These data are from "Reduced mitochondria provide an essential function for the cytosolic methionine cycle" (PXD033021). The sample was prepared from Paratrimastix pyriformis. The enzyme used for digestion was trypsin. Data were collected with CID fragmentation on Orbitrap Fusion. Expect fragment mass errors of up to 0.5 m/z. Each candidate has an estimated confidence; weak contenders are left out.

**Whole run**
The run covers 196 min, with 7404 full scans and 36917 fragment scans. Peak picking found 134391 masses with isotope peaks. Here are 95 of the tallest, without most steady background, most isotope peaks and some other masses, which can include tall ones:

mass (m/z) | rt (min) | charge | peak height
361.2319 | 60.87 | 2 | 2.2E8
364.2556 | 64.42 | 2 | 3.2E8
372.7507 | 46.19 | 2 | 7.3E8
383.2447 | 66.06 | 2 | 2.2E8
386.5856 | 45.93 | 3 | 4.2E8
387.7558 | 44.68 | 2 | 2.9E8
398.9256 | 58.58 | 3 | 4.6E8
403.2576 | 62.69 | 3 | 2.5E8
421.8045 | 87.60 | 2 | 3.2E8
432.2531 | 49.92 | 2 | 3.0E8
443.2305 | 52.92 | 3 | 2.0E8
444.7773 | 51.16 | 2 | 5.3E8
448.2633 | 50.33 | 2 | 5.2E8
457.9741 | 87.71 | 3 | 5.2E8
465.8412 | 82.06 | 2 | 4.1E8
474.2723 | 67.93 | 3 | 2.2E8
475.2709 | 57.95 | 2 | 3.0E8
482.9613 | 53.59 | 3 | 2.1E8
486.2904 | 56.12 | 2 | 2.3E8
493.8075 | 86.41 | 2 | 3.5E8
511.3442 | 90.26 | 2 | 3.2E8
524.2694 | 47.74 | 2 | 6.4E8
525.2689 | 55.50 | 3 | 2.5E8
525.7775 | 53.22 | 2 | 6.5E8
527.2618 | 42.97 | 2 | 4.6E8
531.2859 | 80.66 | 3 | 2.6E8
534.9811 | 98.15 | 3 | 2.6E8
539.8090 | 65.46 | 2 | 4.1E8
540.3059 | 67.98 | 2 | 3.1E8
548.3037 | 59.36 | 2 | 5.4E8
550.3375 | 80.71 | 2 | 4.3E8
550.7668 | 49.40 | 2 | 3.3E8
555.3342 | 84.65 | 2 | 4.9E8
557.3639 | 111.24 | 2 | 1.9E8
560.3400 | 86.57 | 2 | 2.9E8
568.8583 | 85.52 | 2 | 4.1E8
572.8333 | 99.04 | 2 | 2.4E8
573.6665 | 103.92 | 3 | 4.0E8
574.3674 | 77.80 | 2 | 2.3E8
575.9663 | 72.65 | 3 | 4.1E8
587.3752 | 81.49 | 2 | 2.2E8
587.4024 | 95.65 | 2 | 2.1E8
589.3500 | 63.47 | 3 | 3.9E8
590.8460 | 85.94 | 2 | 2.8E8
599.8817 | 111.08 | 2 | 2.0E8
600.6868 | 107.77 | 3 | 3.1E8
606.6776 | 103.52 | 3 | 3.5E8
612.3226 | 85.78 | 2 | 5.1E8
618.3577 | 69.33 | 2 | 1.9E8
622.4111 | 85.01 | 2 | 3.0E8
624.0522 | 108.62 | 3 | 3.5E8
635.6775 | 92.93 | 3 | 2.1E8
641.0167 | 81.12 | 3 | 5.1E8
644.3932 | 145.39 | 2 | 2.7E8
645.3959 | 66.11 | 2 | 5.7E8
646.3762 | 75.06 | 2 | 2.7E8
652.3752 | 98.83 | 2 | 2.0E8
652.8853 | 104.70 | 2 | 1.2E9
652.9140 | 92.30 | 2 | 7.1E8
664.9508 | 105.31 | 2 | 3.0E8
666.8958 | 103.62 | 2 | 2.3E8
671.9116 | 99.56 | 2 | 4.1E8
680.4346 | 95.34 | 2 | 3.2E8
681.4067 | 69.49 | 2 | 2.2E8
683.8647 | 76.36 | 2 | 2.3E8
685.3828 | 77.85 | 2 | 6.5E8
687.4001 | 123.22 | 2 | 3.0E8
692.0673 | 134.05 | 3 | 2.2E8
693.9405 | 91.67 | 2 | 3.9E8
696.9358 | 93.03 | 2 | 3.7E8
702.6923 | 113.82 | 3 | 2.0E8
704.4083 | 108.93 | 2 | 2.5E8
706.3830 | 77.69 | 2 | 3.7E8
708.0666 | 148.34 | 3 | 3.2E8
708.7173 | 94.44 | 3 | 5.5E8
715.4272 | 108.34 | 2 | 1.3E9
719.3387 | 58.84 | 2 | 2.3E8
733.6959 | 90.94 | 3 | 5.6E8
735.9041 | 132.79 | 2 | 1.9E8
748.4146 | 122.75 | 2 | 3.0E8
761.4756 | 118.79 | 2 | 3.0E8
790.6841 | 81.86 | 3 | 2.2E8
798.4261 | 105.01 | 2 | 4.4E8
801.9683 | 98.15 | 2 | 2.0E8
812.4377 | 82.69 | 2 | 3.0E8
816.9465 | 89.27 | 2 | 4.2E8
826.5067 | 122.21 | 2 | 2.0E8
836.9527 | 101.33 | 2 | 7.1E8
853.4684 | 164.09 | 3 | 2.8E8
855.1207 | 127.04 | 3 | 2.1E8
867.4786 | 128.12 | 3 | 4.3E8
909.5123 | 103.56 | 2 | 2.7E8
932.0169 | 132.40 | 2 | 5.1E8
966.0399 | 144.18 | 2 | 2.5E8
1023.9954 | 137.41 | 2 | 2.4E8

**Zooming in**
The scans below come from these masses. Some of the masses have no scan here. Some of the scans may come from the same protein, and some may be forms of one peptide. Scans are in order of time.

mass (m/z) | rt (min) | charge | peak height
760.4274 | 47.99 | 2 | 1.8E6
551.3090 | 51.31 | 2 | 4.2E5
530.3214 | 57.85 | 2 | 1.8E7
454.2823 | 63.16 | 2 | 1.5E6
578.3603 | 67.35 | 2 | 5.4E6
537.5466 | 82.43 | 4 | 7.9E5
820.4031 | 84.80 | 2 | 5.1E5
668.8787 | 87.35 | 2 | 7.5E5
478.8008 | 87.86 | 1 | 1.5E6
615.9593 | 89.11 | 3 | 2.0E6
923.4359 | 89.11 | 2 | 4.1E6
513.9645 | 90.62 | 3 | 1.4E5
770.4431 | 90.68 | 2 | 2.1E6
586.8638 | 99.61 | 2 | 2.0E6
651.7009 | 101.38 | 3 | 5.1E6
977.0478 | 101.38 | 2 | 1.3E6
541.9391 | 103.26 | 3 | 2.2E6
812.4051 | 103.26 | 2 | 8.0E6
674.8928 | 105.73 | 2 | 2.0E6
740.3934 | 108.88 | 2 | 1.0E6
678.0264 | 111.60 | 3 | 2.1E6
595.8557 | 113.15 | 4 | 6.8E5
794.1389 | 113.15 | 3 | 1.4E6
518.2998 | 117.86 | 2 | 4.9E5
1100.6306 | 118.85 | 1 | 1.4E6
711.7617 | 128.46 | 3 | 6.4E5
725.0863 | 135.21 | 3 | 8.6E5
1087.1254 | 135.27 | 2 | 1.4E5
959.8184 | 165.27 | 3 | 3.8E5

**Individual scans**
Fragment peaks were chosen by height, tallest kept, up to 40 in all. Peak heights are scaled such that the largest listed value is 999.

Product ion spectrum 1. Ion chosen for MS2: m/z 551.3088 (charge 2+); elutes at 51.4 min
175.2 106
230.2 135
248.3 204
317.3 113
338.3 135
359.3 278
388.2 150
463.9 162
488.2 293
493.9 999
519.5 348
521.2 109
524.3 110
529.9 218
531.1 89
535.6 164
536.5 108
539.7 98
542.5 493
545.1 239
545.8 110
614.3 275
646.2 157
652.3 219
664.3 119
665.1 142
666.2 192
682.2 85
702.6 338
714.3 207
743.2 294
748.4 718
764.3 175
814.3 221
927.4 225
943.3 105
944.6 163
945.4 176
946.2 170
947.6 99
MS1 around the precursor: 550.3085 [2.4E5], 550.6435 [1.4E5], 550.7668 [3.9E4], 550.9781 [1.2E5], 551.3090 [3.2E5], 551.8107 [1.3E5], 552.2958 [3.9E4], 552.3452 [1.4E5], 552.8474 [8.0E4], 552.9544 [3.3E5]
ID: [TMT6plex]-SAPEEALR
Estimated confidence: 0.99
Assignments: 175.2 -> y1 +R; 359.3 -> y3 +AL; 488.2 -> y4 +E; 714.3 -> y6 +PE; 388.2 -> b2 +[TMT6plex]-SA; 614.3 -> b4 +PE; 743.2 -> b5 +E; 814.3 -> b6 +A; 927.4 -> b7 +L; 542.5 -> p-H2O^2+

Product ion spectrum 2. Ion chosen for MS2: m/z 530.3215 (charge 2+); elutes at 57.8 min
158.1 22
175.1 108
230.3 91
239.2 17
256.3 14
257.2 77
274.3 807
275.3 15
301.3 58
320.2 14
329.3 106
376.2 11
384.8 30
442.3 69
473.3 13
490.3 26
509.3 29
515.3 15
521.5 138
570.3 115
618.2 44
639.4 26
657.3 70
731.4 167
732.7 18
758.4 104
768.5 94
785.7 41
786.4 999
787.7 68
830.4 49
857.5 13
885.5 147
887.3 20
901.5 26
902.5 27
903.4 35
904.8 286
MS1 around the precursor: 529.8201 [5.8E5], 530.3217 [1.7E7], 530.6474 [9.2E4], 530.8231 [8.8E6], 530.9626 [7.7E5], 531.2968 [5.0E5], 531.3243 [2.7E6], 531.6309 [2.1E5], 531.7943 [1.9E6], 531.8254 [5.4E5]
ID: [TMT6plex]-VLQSEVR
Estimated confidence: 0.99
Assignments: 175.1 -> y1 +R; 274.3 -> y2 +V; 490.3 -> y4 +SE; 618.2 -> y5 +Q; 731.4 -> y6 +L; 329.3 -> b1 +[TMT6plex]-V; 442.3 -> b2 +L; 570.3 -> b3 +Q; 657.3 -> b4 +S; 786.4 -> b5 +E; 885.5 -> b6 +V; 158.1 -> y1-NH3; 257.2 -> y2-NH3; 473.3 -> y4-NH3; 639.4 -> b4-H2O; 768.5 -> b5-H2O; 301.3 -> a1; 758.4 -> a5; 521.5 -> p-H2O^2+

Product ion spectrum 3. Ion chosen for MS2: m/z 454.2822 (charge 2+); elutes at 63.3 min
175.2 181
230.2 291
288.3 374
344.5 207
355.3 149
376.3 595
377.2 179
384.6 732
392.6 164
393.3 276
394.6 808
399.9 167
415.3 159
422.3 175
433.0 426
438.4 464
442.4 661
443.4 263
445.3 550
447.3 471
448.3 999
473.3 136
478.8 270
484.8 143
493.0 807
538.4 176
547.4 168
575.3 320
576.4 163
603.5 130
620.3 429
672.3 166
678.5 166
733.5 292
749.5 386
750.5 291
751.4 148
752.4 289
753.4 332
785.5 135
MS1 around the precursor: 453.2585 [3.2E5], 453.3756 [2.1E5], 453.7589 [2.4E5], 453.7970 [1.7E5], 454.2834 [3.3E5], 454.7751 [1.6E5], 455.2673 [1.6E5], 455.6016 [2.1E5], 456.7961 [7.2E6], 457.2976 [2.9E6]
ID: no reliable match

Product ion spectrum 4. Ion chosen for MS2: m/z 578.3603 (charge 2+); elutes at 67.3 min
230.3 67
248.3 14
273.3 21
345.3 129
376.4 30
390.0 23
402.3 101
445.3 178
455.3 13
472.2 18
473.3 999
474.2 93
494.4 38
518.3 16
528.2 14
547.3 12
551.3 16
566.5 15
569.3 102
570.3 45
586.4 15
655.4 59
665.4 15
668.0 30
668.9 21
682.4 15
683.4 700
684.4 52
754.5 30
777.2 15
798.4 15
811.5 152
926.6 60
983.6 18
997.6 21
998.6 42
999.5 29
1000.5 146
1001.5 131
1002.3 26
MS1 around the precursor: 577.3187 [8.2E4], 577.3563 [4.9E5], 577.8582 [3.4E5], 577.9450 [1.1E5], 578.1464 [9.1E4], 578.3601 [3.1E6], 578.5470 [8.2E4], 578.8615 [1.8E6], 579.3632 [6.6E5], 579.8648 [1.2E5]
ID: [TMT6plex]-DAGLPPK[TMT6plex]
Estimated confidence: 0.75
Competing matches: [TMT6plex]-DGALPPK[TMT6plex] (0.15)
Two adjacent residues could be the other way round.
Assignments (best match): 376.4 -> y1 +K[TMT6plex]; 811.5 -> y6; 345.3 -> b1 +[TMT6plex]-D; 445.3 -> a3; 655.4 -> a5; 473.3 -> y2 or b3; 683.4 -> y4 or b5; 569.3 -> p-H2O^2+

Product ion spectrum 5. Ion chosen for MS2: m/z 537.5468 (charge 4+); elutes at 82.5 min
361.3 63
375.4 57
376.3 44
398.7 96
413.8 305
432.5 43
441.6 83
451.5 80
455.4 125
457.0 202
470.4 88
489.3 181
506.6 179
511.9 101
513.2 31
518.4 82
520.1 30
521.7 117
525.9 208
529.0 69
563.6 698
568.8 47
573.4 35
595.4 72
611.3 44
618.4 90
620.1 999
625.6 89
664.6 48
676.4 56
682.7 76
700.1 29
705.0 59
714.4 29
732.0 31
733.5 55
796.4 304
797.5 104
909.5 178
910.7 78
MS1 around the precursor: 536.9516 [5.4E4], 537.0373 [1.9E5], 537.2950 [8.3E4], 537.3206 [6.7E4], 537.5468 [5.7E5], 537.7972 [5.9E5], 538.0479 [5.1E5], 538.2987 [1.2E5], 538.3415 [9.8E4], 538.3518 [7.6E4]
ID: [TMT6plex]-DSYSGGIINVYHVHK[TMT6plex]
Estimated confidence: 0.99
Assignments: 375.4 -> y4^2+; 457.0 -> y5^2+ +Y; 506.6 -> y6^2+ +V; 563.6 -> y7^2+ +N; 620.1 -> y8^2+ +I; 413.8 -> y8^3+; 676.4 -> y9^2+ +I; 705.0 -> y10^2+ +G; 470.4 -> y10^3+; 733.5 -> y11^2+ +G; 518.4 -> y12^3+ +S; 796.4 -> b6; 398.7 -> b6^2+; 909.5 -> b7 +I; 455.4 -> b7^2+; 511.9 -> b8^2+ +I; 568.8 -> b9^2+ +N; 618.4 -> b10^2+ +V; 700.1 -> b11^2+ +Y; 797.5 -> b6 isotope

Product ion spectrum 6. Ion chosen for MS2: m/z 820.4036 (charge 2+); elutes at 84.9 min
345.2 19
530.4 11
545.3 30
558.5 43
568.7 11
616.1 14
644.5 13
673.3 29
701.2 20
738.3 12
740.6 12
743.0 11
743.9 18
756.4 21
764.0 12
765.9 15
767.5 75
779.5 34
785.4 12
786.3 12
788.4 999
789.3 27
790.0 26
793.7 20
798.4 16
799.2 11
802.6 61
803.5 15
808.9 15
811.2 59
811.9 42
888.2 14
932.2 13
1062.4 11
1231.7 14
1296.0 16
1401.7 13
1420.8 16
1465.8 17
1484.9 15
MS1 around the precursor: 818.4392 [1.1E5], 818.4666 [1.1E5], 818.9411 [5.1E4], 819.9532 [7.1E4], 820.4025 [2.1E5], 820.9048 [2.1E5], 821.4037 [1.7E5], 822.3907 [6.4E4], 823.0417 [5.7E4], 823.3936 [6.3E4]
ID: [TMT6plex]-DLSVGTM[Oxidation]IAGC[Carbamidomethyl]DR
Estimated confidence: 0.90
Assignments: 545.3 -> b3 +[TMT6plex]-DLS; 802.6 -> b6 +VGT; 803.5 -> b6 isotope

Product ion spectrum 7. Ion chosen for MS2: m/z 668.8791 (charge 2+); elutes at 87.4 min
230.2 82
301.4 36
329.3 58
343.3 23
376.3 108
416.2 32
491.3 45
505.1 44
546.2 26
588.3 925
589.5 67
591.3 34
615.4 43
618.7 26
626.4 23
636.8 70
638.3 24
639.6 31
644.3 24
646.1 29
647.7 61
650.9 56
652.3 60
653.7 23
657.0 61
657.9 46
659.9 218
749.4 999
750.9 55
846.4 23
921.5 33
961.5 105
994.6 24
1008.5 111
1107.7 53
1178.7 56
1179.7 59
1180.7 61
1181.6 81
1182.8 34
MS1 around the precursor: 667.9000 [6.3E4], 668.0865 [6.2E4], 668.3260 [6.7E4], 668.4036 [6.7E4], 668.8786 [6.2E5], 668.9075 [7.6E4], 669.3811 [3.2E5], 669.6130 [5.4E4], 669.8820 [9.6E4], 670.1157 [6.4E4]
ID: [TMT6plex]-VSGDPFEK[TMT6plex]
Estimated confidence: 0.99
Assignments: 376.3 -> y1 +K[TMT6plex]; 652.3 -> y3 +FE; 749.4 -> y4 +P; 921.5 -> y6 +GD; 1008.5 -> y7 +S; 329.3 -> b1 +[TMT6plex]-V; 416.2 -> b2 +S; 588.3 -> b4 +GD; 961.5 -> b7 +PFE; 846.4 -> y5-H2O; 301.4 -> a1; 659.9 -> p-H2O^2+; 589.5 -> b4 isotope

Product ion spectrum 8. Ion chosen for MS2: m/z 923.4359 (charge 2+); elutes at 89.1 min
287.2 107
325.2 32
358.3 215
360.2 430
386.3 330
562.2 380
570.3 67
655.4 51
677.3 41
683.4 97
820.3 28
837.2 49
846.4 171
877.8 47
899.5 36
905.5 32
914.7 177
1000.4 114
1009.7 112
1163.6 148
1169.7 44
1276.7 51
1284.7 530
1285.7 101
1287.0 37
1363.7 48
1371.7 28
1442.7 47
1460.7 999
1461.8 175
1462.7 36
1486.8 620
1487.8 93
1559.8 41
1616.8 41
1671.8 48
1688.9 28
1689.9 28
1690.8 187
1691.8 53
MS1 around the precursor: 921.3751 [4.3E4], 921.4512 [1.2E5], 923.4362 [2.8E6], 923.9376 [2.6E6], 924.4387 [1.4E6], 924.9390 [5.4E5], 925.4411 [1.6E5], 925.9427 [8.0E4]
ID: [TMT6plex]-GVPSLYYC[Carbamidomethyl]DSDGQR
Estimated confidence: 0.99
Assignments: 360.2 -> y3 +GQR; 562.2 -> y5 +SD; 677.3 -> y6 +D; 837.2 -> y7 +C[Carbamidomethyl]; 1000.4 -> y8 +Y; 1163.6 -> y9 +Y; 1276.7 -> y10 +L; 1363.7 -> y11 +S; 1460.7 -> y12 +P; 1559.8 -> y13 +V; 287.2 -> b1 +[TMT6plex]-G; 386.3 -> b2 +V; 570.3 -> b4 +PS; 683.4 -> b5 +L; 846.4 -> b6 +Y; 1009.7 -> b7 +Y; 1169.7 -> b8 +C[Carbamidomethyl]; 1284.7 -> b9 +D; 1371.7 -> b10 +S; 1486.8 -> b11 +D; 1671.8 -> b13 +GQ; 820.3 -> y7-NH3; 1442.7 -> y12-H2O; 358.3 -> a2; 655.4 -> a5; 914.7 -> p-H2O^2+; 1285.7 -> b9 isotope; 1461.8 -> y12 isotope; 1487.8 -> b11 isotope

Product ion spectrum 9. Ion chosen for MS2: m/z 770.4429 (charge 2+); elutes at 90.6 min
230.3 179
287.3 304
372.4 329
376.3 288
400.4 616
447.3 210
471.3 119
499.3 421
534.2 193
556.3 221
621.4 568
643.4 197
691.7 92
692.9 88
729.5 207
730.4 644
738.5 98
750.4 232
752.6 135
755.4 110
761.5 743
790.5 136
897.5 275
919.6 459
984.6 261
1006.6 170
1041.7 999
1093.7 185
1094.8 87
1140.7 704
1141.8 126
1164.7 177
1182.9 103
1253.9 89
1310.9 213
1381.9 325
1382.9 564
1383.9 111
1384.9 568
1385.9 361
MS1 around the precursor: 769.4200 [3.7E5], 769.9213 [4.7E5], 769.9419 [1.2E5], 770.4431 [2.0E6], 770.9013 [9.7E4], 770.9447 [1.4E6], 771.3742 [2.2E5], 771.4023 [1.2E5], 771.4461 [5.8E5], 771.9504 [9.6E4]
ID: [TMT6plex]-GIVGSFESSAK[TMT6plex]
Estimated confidence: 0.99
Assignments: 376.3 -> y1 +K[TMT6plex]; 447.3 -> y2 +A; 534.2 -> y3 +S; 621.4 -> y4 +S; 750.4 -> y5 +E; 897.5 -> y6 +F; 984.6 -> y7 +S; 1041.7 -> y8 +G; 1140.7 -> y9 +V; 1253.9 -> y10 +I; 287.3 -> b1 +[TMT6plex]-G; 400.4 -> b2 +I; 499.3 -> b3 +V; 556.3 -> b4 +G; 643.4 -> b5 +S; 790.5 -> b6 +F; 919.6 -> b7 +E; 1006.6 -> b8 +S; 1093.7 -> b9 +S; 1164.7 -> b10 +A; 372.4 -> a2; 471.3 -> a3; 761.5 -> p-H2O^2+; 1094.8 -> b9 isotope; 1141.8 -> y9 isotope

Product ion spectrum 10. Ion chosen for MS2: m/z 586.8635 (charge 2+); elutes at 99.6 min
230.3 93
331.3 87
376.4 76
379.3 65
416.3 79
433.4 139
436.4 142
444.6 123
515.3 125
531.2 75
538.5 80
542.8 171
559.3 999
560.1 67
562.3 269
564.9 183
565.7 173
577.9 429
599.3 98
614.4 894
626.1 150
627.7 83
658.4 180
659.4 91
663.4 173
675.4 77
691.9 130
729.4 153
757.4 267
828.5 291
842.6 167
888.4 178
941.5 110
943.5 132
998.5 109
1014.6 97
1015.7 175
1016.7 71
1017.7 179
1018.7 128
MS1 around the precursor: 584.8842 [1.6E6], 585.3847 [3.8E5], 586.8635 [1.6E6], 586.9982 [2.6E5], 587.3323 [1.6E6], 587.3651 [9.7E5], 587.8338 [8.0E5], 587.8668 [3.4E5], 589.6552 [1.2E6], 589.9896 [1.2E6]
ID: [TMT6plex]-TLDVVALGR
Estimated confidence: 0.99
Assignments: 515.3 -> y5; 614.4 -> y6 +V; 729.4 -> y7 +D; 842.6 -> y8 +L; 331.3 -> b1 +[TMT6plex]-T; 559.3 -> b3 +LD; 658.4 -> b4 +V; 757.4 -> b5 +V; 828.5 -> b6 +A; 941.5 -> b7 +L; 998.5 -> b8 +G; 531.2 -> a3; 577.9 -> p-H2O^2+; 560.1 -> b3 isotope; 659.4 -> b4 isotope

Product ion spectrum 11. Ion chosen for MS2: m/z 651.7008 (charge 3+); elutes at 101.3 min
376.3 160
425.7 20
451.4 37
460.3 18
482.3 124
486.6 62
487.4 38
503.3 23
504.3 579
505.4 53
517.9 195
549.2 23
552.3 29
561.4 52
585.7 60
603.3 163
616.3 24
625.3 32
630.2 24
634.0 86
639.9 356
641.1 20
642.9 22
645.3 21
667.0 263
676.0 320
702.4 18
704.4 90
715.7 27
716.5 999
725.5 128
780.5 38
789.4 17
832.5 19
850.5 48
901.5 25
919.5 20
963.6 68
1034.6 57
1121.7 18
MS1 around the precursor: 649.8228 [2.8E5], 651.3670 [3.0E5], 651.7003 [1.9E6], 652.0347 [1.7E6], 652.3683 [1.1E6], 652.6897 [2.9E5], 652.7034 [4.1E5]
ID: [TMT6plex]-STMGPFIASQTVQK[TMT6plex]
Estimated confidence: 0.99
Assignments: 376.3 -> y1 +K[TMT6plex]; 504.3 -> y2 +Q; 603.3 -> y3 +V; 704.4 -> y4 +T; 919.5 -> y6 +SQ; 549.2 -> b3 +[TMT6plex]-STM; 850.5 -> b6 +GPF; 963.6 -> b7 +I; 482.3 -> b7^2+; 1034.6 -> b8 +A; 517.9 -> b8^2+; 561.4 -> b9^2+ +S; 676.0 -> b11^2+ +QT; 725.5 -> b12^2+ +V; 901.5 -> y6-H2O; 616.3 -> b10-H2O^2+; 667.0 -> b11-H2O^2+; 716.5 -> b12-H2O^2+; 780.5 -> b13-H2O^2+; 505.4 -> y2 isotope

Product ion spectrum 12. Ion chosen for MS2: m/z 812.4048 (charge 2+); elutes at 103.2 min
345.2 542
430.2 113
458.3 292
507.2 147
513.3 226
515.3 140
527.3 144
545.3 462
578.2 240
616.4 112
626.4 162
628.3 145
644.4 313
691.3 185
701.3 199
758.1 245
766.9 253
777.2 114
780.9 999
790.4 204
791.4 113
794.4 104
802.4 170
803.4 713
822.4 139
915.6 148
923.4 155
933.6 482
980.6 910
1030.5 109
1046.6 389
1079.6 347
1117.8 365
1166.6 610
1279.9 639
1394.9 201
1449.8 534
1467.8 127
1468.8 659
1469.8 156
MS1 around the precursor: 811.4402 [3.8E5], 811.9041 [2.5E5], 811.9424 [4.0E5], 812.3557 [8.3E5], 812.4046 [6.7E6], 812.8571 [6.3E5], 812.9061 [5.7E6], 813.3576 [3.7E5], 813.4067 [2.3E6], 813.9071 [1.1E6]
ID: [TMT6plex]-DLSVGTMIAGC[Carbamidomethyl]DR
Estimated confidence: 0.99
Assignments: 507.2 -> y4; 578.2 -> y5 +A; 691.3 -> y6 +I; 822.4 -> y7 +M; 923.4 -> y8 +T; 980.6 -> y9 +G; 1079.6 -> y10 +V; 1166.6 -> y11 +S; 1279.9 -> y12 +L; 345.2 -> b1 +[TMT6plex]-D; 458.3 -> b2 +L; 545.3 -> b3 +S; 644.4 -> b4 +V; 701.3 -> b5 +G; 802.4 -> b6 +T; 933.6 -> b7 +M; 1046.6 -> b8 +I; 1117.8 -> b9 +A; 1449.8 -> b12 +GC[Carbamidomethyl]D; 527.3 -> b3-H2O; 626.4 -> b4-H2O; 915.6 -> b7-H2O; 430.2 -> a2; 616.4 -> a4; 803.4 -> p-H2O^2+

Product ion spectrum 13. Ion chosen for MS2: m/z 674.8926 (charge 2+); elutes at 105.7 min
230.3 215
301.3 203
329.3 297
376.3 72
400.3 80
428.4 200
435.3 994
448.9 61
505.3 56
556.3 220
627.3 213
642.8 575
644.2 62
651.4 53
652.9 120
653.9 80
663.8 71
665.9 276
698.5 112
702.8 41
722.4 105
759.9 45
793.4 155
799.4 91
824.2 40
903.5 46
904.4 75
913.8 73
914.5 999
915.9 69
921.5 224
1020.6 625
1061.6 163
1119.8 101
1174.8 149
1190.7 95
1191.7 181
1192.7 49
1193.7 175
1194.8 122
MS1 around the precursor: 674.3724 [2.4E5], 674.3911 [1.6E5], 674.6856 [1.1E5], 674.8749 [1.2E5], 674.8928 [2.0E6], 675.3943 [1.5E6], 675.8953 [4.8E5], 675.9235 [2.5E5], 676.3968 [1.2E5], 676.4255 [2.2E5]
ID: [TMT6plex]-VVQAATDFIR
Estimated confidence: 0.99
Assignments: 435.3 -> y3 +FIR; 651.4 -> y5 +TD; 722.4 -> y6 +A; 793.4 -> y7 +A; 921.5 -> y8 +Q; 1020.6 -> y9 +V; 329.3 -> b1 +[TMT6plex]-V; 428.4 -> b2 +V; 556.3 -> b3 +Q; 627.3 -> b4 +A; 698.5 -> b5 +A; 799.4 -> b6 +T; 914.5 -> b7 +D; 1061.6 -> b8 +F; 1174.8 -> b9 +I; 903.5 -> y8-H2O; 904.4 -> y8-NH3; 301.3 -> a1; 400.3 -> a2; 665.9 -> p-H2O^2+

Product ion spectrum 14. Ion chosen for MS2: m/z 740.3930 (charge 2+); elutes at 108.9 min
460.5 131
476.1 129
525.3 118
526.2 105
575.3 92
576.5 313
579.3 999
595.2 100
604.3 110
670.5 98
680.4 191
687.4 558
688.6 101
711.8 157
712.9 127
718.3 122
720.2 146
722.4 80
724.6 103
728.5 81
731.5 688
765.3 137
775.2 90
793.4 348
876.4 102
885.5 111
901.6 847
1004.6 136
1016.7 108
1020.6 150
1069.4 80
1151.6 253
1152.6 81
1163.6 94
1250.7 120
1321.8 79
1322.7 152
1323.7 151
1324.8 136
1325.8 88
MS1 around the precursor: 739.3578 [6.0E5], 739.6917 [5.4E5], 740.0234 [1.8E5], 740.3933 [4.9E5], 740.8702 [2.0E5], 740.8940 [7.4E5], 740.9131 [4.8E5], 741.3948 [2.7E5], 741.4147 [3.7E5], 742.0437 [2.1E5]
ID: [TMT6plex]-SFDTIPNFPGR
Estimated confidence: 0.99
Assignments: 476.1 -> y4; 687.4 -> y6 +PN; 901.6 -> y8 +TI; 1016.7 -> y9 +D; 1163.6 -> y10 +F; 579.3 -> b3 +[TMT6plex]-SFD; 680.4 -> b4 +T; 793.4 -> b5 +I; 1004.6 -> b7 +PN; 1151.6 -> b8 +F; 731.5 -> p-H2O^2+; 1152.6 -> b8 isotope

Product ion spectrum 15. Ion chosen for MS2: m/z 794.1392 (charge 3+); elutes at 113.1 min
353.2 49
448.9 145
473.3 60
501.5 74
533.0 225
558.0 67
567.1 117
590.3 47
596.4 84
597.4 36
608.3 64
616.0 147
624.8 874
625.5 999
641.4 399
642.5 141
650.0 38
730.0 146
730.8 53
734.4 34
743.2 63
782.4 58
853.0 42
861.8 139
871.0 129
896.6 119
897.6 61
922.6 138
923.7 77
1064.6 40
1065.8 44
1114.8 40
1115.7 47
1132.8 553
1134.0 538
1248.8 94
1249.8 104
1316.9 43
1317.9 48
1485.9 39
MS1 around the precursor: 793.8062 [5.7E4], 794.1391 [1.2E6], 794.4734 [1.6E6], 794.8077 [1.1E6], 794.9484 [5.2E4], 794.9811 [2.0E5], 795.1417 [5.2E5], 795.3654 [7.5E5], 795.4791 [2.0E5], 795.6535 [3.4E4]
ID: [TMT6plex]-GPIVPAGTPIPSPAPSAPAPK[TMT6plex]
Estimated confidence: 0.90
Assignments: 473.3 -> y2 +PK[TMT6plex]; 641.4 -> y4 +PA; 896.6 -> y7 +PSA; 448.9 -> y7^2+; 1064.6 -> y9 +PA; 533.0 -> y9^2+; 1248.8 -> y11 +PS; 624.8 -> y11^2+; 730.0 -> y13^2+ +PI; 596.4 -> b4; 922.6 -> b8; 1132.8 -> b10 +PI; 567.1 -> b10^2+; 1316.9 -> b12 +PS; 743.2 -> b14^2+ +PA; 1114.8 -> b10-H2O; 558.0 -> b10-H2O^2+; 650.0 -> b12-H2O^2+; 861.8 -> b17-H2O^2+; 597.4 -> b4 isotope; 642.5 -> y4 isotope; 897.6 -> y7 isotope; 923.7 -> b8 isotope

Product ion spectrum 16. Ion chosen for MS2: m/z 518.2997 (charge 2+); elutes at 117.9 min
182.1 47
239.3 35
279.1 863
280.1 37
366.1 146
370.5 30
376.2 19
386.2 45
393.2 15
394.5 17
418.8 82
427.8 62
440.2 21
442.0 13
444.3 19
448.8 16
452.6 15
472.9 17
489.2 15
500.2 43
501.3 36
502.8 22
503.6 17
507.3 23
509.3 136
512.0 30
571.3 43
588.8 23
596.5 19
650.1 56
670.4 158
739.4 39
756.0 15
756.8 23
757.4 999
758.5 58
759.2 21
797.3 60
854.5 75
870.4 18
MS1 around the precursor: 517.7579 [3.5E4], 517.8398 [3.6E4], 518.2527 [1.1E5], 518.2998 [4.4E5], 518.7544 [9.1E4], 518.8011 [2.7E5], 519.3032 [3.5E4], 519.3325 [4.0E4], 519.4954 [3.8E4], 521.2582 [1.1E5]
ID: [TMT6plex]-VLEVSPY
Estimated confidence: 0.98
Assignments: 182.1 -> y1 +Y; 279.1 -> y2 +P; 366.1 -> y3 +S; 571.3 -> b3 +[TMT6plex]-VLE; 670.4 -> b4 +V; 757.4 -> b5 +S; 854.5 -> b6 +P; 739.4 -> b5-H2O; 509.3 -> p-H2O^2+; 758.5 -> b5 isotope

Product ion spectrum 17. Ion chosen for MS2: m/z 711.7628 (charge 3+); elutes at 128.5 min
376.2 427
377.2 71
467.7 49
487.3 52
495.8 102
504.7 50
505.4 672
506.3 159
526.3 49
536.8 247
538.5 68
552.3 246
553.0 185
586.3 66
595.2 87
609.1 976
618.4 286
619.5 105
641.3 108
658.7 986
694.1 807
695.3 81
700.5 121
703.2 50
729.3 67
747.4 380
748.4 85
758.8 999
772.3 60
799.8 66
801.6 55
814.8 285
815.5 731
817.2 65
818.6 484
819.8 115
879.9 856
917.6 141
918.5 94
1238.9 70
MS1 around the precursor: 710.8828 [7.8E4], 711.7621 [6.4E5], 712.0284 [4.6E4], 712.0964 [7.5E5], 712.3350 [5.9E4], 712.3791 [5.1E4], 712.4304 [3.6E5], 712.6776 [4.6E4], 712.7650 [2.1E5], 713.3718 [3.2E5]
ID: [TMT6plex]-VPHEQLGLLVAELEK[TMT6plex]
Estimated confidence: 0.99
Assignments: 376.2 -> y1 +K[TMT6plex]; 505.4 -> y2 +E; 618.4 -> y3 +L; 747.4 -> y4 +E; 818.6 -> y5 +A; 917.6 -> y6 +V; 495.8 -> b7^2+; 552.3 -> b8^2+ +L; 609.1 -> b9^2+ +L; 658.7 -> b10^2+ +V; 694.1 -> b11^2+ +A; 758.8 -> b12^2+ +E; 814.8 -> b13^2+ +L; 879.9 -> b14^2+ +E; 729.3 -> y4-H2O; 801.6 -> y5-NH3; 377.2 -> y1 isotope; 506.3 -> y2 isotope; 619.5 -> y3 isotope; 748.4 -> y4 isotope; 918.5 -> y6 isotope

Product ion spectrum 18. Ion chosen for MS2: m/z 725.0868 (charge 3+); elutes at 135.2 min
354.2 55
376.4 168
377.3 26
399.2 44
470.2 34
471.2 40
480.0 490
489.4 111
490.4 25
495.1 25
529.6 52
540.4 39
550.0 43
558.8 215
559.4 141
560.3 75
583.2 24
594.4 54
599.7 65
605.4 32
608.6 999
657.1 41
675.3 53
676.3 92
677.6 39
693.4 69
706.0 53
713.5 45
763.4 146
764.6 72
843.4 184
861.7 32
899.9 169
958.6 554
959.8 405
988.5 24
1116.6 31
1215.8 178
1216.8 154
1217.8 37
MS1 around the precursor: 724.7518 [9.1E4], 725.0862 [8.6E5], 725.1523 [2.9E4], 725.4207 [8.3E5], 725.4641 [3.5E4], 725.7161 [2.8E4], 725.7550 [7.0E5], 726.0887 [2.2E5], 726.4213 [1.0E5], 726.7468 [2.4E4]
ID: [TMT6plex]-YLVASPQQVPWDAIK[TMT6plex]
Estimated confidence: 0.99
Assignments: 376.4 -> y1 +K[TMT6plex]; 489.4 -> y2 +I; 675.3 -> y4 +DA; 861.7 -> y5 +W; 958.6 -> y6 +P; 480.0 -> y6^2+; 529.6 -> y7^2+ +V; 706.0 -> y10^2+ +PQQ; 605.4 -> b3 +[TMT6plex]-YLV; 676.3 -> b4 +A; 763.4 -> b5 +S; 988.5 -> b7 +PQ; 495.1 -> b7^2+; 1116.6 -> b8 +Q; 558.8 -> b8^2+; 1215.8 -> b9 +V; 608.6 -> b9^2+; 899.9 -> b14^2+; 550.0 -> b8-H2O^2+; 843.4 -> y5-H2O or b13^2+; 377.3 -> y1 isotope; 490.4 -> y2 isotope; 764.6 -> b5 isotope; 1216.8 -> b9 isotope

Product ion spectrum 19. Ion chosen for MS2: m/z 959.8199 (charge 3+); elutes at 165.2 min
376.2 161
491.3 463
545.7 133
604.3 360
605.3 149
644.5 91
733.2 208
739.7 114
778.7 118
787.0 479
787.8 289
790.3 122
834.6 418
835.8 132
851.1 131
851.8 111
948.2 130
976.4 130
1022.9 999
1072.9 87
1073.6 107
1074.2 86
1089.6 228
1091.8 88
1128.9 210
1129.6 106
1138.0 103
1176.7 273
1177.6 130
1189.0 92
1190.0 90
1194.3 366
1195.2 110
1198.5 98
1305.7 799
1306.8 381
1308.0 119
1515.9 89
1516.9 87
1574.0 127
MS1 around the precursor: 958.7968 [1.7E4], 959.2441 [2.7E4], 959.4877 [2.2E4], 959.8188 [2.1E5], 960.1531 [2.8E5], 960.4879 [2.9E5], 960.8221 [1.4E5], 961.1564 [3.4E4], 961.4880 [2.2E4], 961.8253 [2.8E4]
ID: [TMT6plex]-SPC[Carbamidomethyl]TDWLSEPLWDNITELDK[TMT6plex]
Estimated confidence: 0.99
Assignments: 376.2 -> y1 +K[TMT6plex]; 491.3 -> y2 +D; 604.3 -> y3 +L; 733.2 -> y4 +E; 834.6 -> y5 +T; 787.0 -> y11^2+; 790.3 -> b5; 976.4 -> b6 +W; 1089.6 -> b7 +L; 1305.7 -> b9 +SE; 1515.9 -> b11 +PL; 1022.9 -> b15^2+; 1072.9 -> b16^2+ +T; 1194.3 -> b18^2+ +EL; 851.8 -> y12^2+ or b12^2+; 1176.7 -> y8 or b8; 605.3 -> y3 isotope; 835.8 -> y5 isotope; 1306.8 -> b9 isotope; 1516.9 -> b11 isotope

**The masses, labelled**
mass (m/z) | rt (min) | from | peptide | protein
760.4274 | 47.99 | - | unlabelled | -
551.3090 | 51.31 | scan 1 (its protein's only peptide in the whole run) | [TMT6plex]-SAPEEALR | ZZ-type domain-containing protein (A0ABQ8UMU1) (rests on one peptide)
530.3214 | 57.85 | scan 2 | [TMT6plex]-VLQSEVR | Proteasome subunit beta (A0ABQ8URA7)
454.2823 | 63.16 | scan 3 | unlabelled | -
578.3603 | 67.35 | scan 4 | [TMT6plex]-DAGLPPK[TMT6plex] (uncertain) | Dynein-1-beta heavy chain (A0ABQ8UCW4), if the peptide is right
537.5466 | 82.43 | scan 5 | [TMT6plex]-DSYSGGIINVYHVHK[TMT6plex] | Proteasome subunit beta (A0ABQ8URA7)
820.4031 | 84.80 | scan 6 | [TMT6plex]-DLSVGTM[Oxidation]IAGC[Carbamidomethyl]DR | Proteasome subunit beta (A0ABQ8URA7)
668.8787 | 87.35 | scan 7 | [TMT6plex]-VSGDPFEK[TMT6plex] | Uncharacterized protein (A0ABQ8UC81)
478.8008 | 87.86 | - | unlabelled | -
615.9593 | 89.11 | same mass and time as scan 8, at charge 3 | [TMT6plex]-GVPSLYYC[Carbamidomethyl]DSDGQR | Proteasome subunit beta (A0ABQ8URA7)
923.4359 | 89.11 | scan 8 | [TMT6plex]-GVPSLYYC[Carbamidomethyl]DSDGQR | Proteasome subunit beta (A0ABQ8URA7)
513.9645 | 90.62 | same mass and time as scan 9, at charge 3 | [TMT6plex]-GIVGSFESSAK[TMT6plex] | Dynein-1-beta heavy chain (A0ABQ8UCW4)
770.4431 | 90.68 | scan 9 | [TMT6plex]-GIVGSFESSAK[TMT6plex] | Dynein-1-beta heavy chain (A0ABQ8UCW4)
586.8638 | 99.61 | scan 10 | [TMT6plex]-TLDVVALGR | Dynein-1-beta heavy chain (A0ABQ8UCW4)
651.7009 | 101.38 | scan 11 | [TMT6plex]-STMGPFIASQTVQK[TMT6plex] | Proteasome subunit beta (A0ABQ8URA7)
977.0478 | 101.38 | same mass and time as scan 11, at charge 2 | [TMT6plex]-STMGPFIASQTVQK[TMT6plex] | Proteasome subunit beta (A0ABQ8URA7)
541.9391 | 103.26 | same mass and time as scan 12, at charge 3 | [TMT6plex]-DLSVGTMIAGC[Carbamidomethyl]DR | Proteasome subunit beta (A0ABQ8URA7)
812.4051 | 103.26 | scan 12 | [TMT6plex]-DLSVGTMIAGC[Carbamidomethyl]DR | Proteasome subunit beta (A0ABQ8URA7)
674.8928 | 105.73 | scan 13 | [TMT6plex]-VVQAATDFIR | Dynein-1-beta heavy chain (A0ABQ8UCW4)
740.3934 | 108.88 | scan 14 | [TMT6plex]-SFDTIPNFPGR | Uncharacterized protein (A0ABQ8UC81)
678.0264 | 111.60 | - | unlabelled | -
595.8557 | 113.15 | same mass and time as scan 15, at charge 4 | [TMT6plex]-GPIVPAGTPIPSPAPSAPAPK[TMT6plex] | Proteasome subunit beta (A0ABQ8URA7)
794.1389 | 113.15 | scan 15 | [TMT6plex]-GPIVPAGTPIPSPAPSAPAPK[TMT6plex] | Proteasome subunit beta (A0ABQ8URA7)
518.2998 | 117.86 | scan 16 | [TMT6plex]-VLEVSPY | Proteasome subunit beta (A0ABQ8URA7)
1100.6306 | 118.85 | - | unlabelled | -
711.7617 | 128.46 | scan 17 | [TMT6plex]-VPHEQLGLLVAELEK[TMT6plex] | Uncharacterized protein (A0ABQ8UC81)
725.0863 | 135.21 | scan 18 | [TMT6plex]-YLVASPQQVPWDAIK[TMT6plex] | Dynein-1-beta heavy chain (A0ABQ8UCW4)
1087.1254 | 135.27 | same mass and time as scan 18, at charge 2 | [TMT6plex]-YLVASPQQVPWDAIK[TMT6plex] | Dynein-1-beta heavy chain (A0ABQ8UCW4)
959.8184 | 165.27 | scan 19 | [TMT6plex]-SPC[Carbamidomethyl]TDWLSEPLWDNITELDK[TMT6plex] | Dynein-1-beta heavy chain (A0ABQ8UCW4)

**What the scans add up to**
- Scans 2, 5, 6, 8, 11, 12, 15 and 16: 7 peptides of Proteasome subunit beta (PAPYR_3641, A0ABQ8URA7). These scans cover residues 45-65, 83-89, 119-145, 192-206 and 242-262 of its 279 residues.
- Scans 7, 14 and 17: 3 peptides of Uncharacterized protein (PAPYR_10876, A0ABQ8UC81). These scans cover residues 415-425, 558-565 and 792-806 of its 1160 residues.
- Scans 9, 10, 13, 18 and 19: 5 peptides of Dynein-1-beta heavy chain (PAPYR_7517, A0ABQ8UCW4). These scans cover residues 327-346, 352-362, 403-412, 464-472 and 631-645 of its 1044 residues. Scan 4 may belong here too.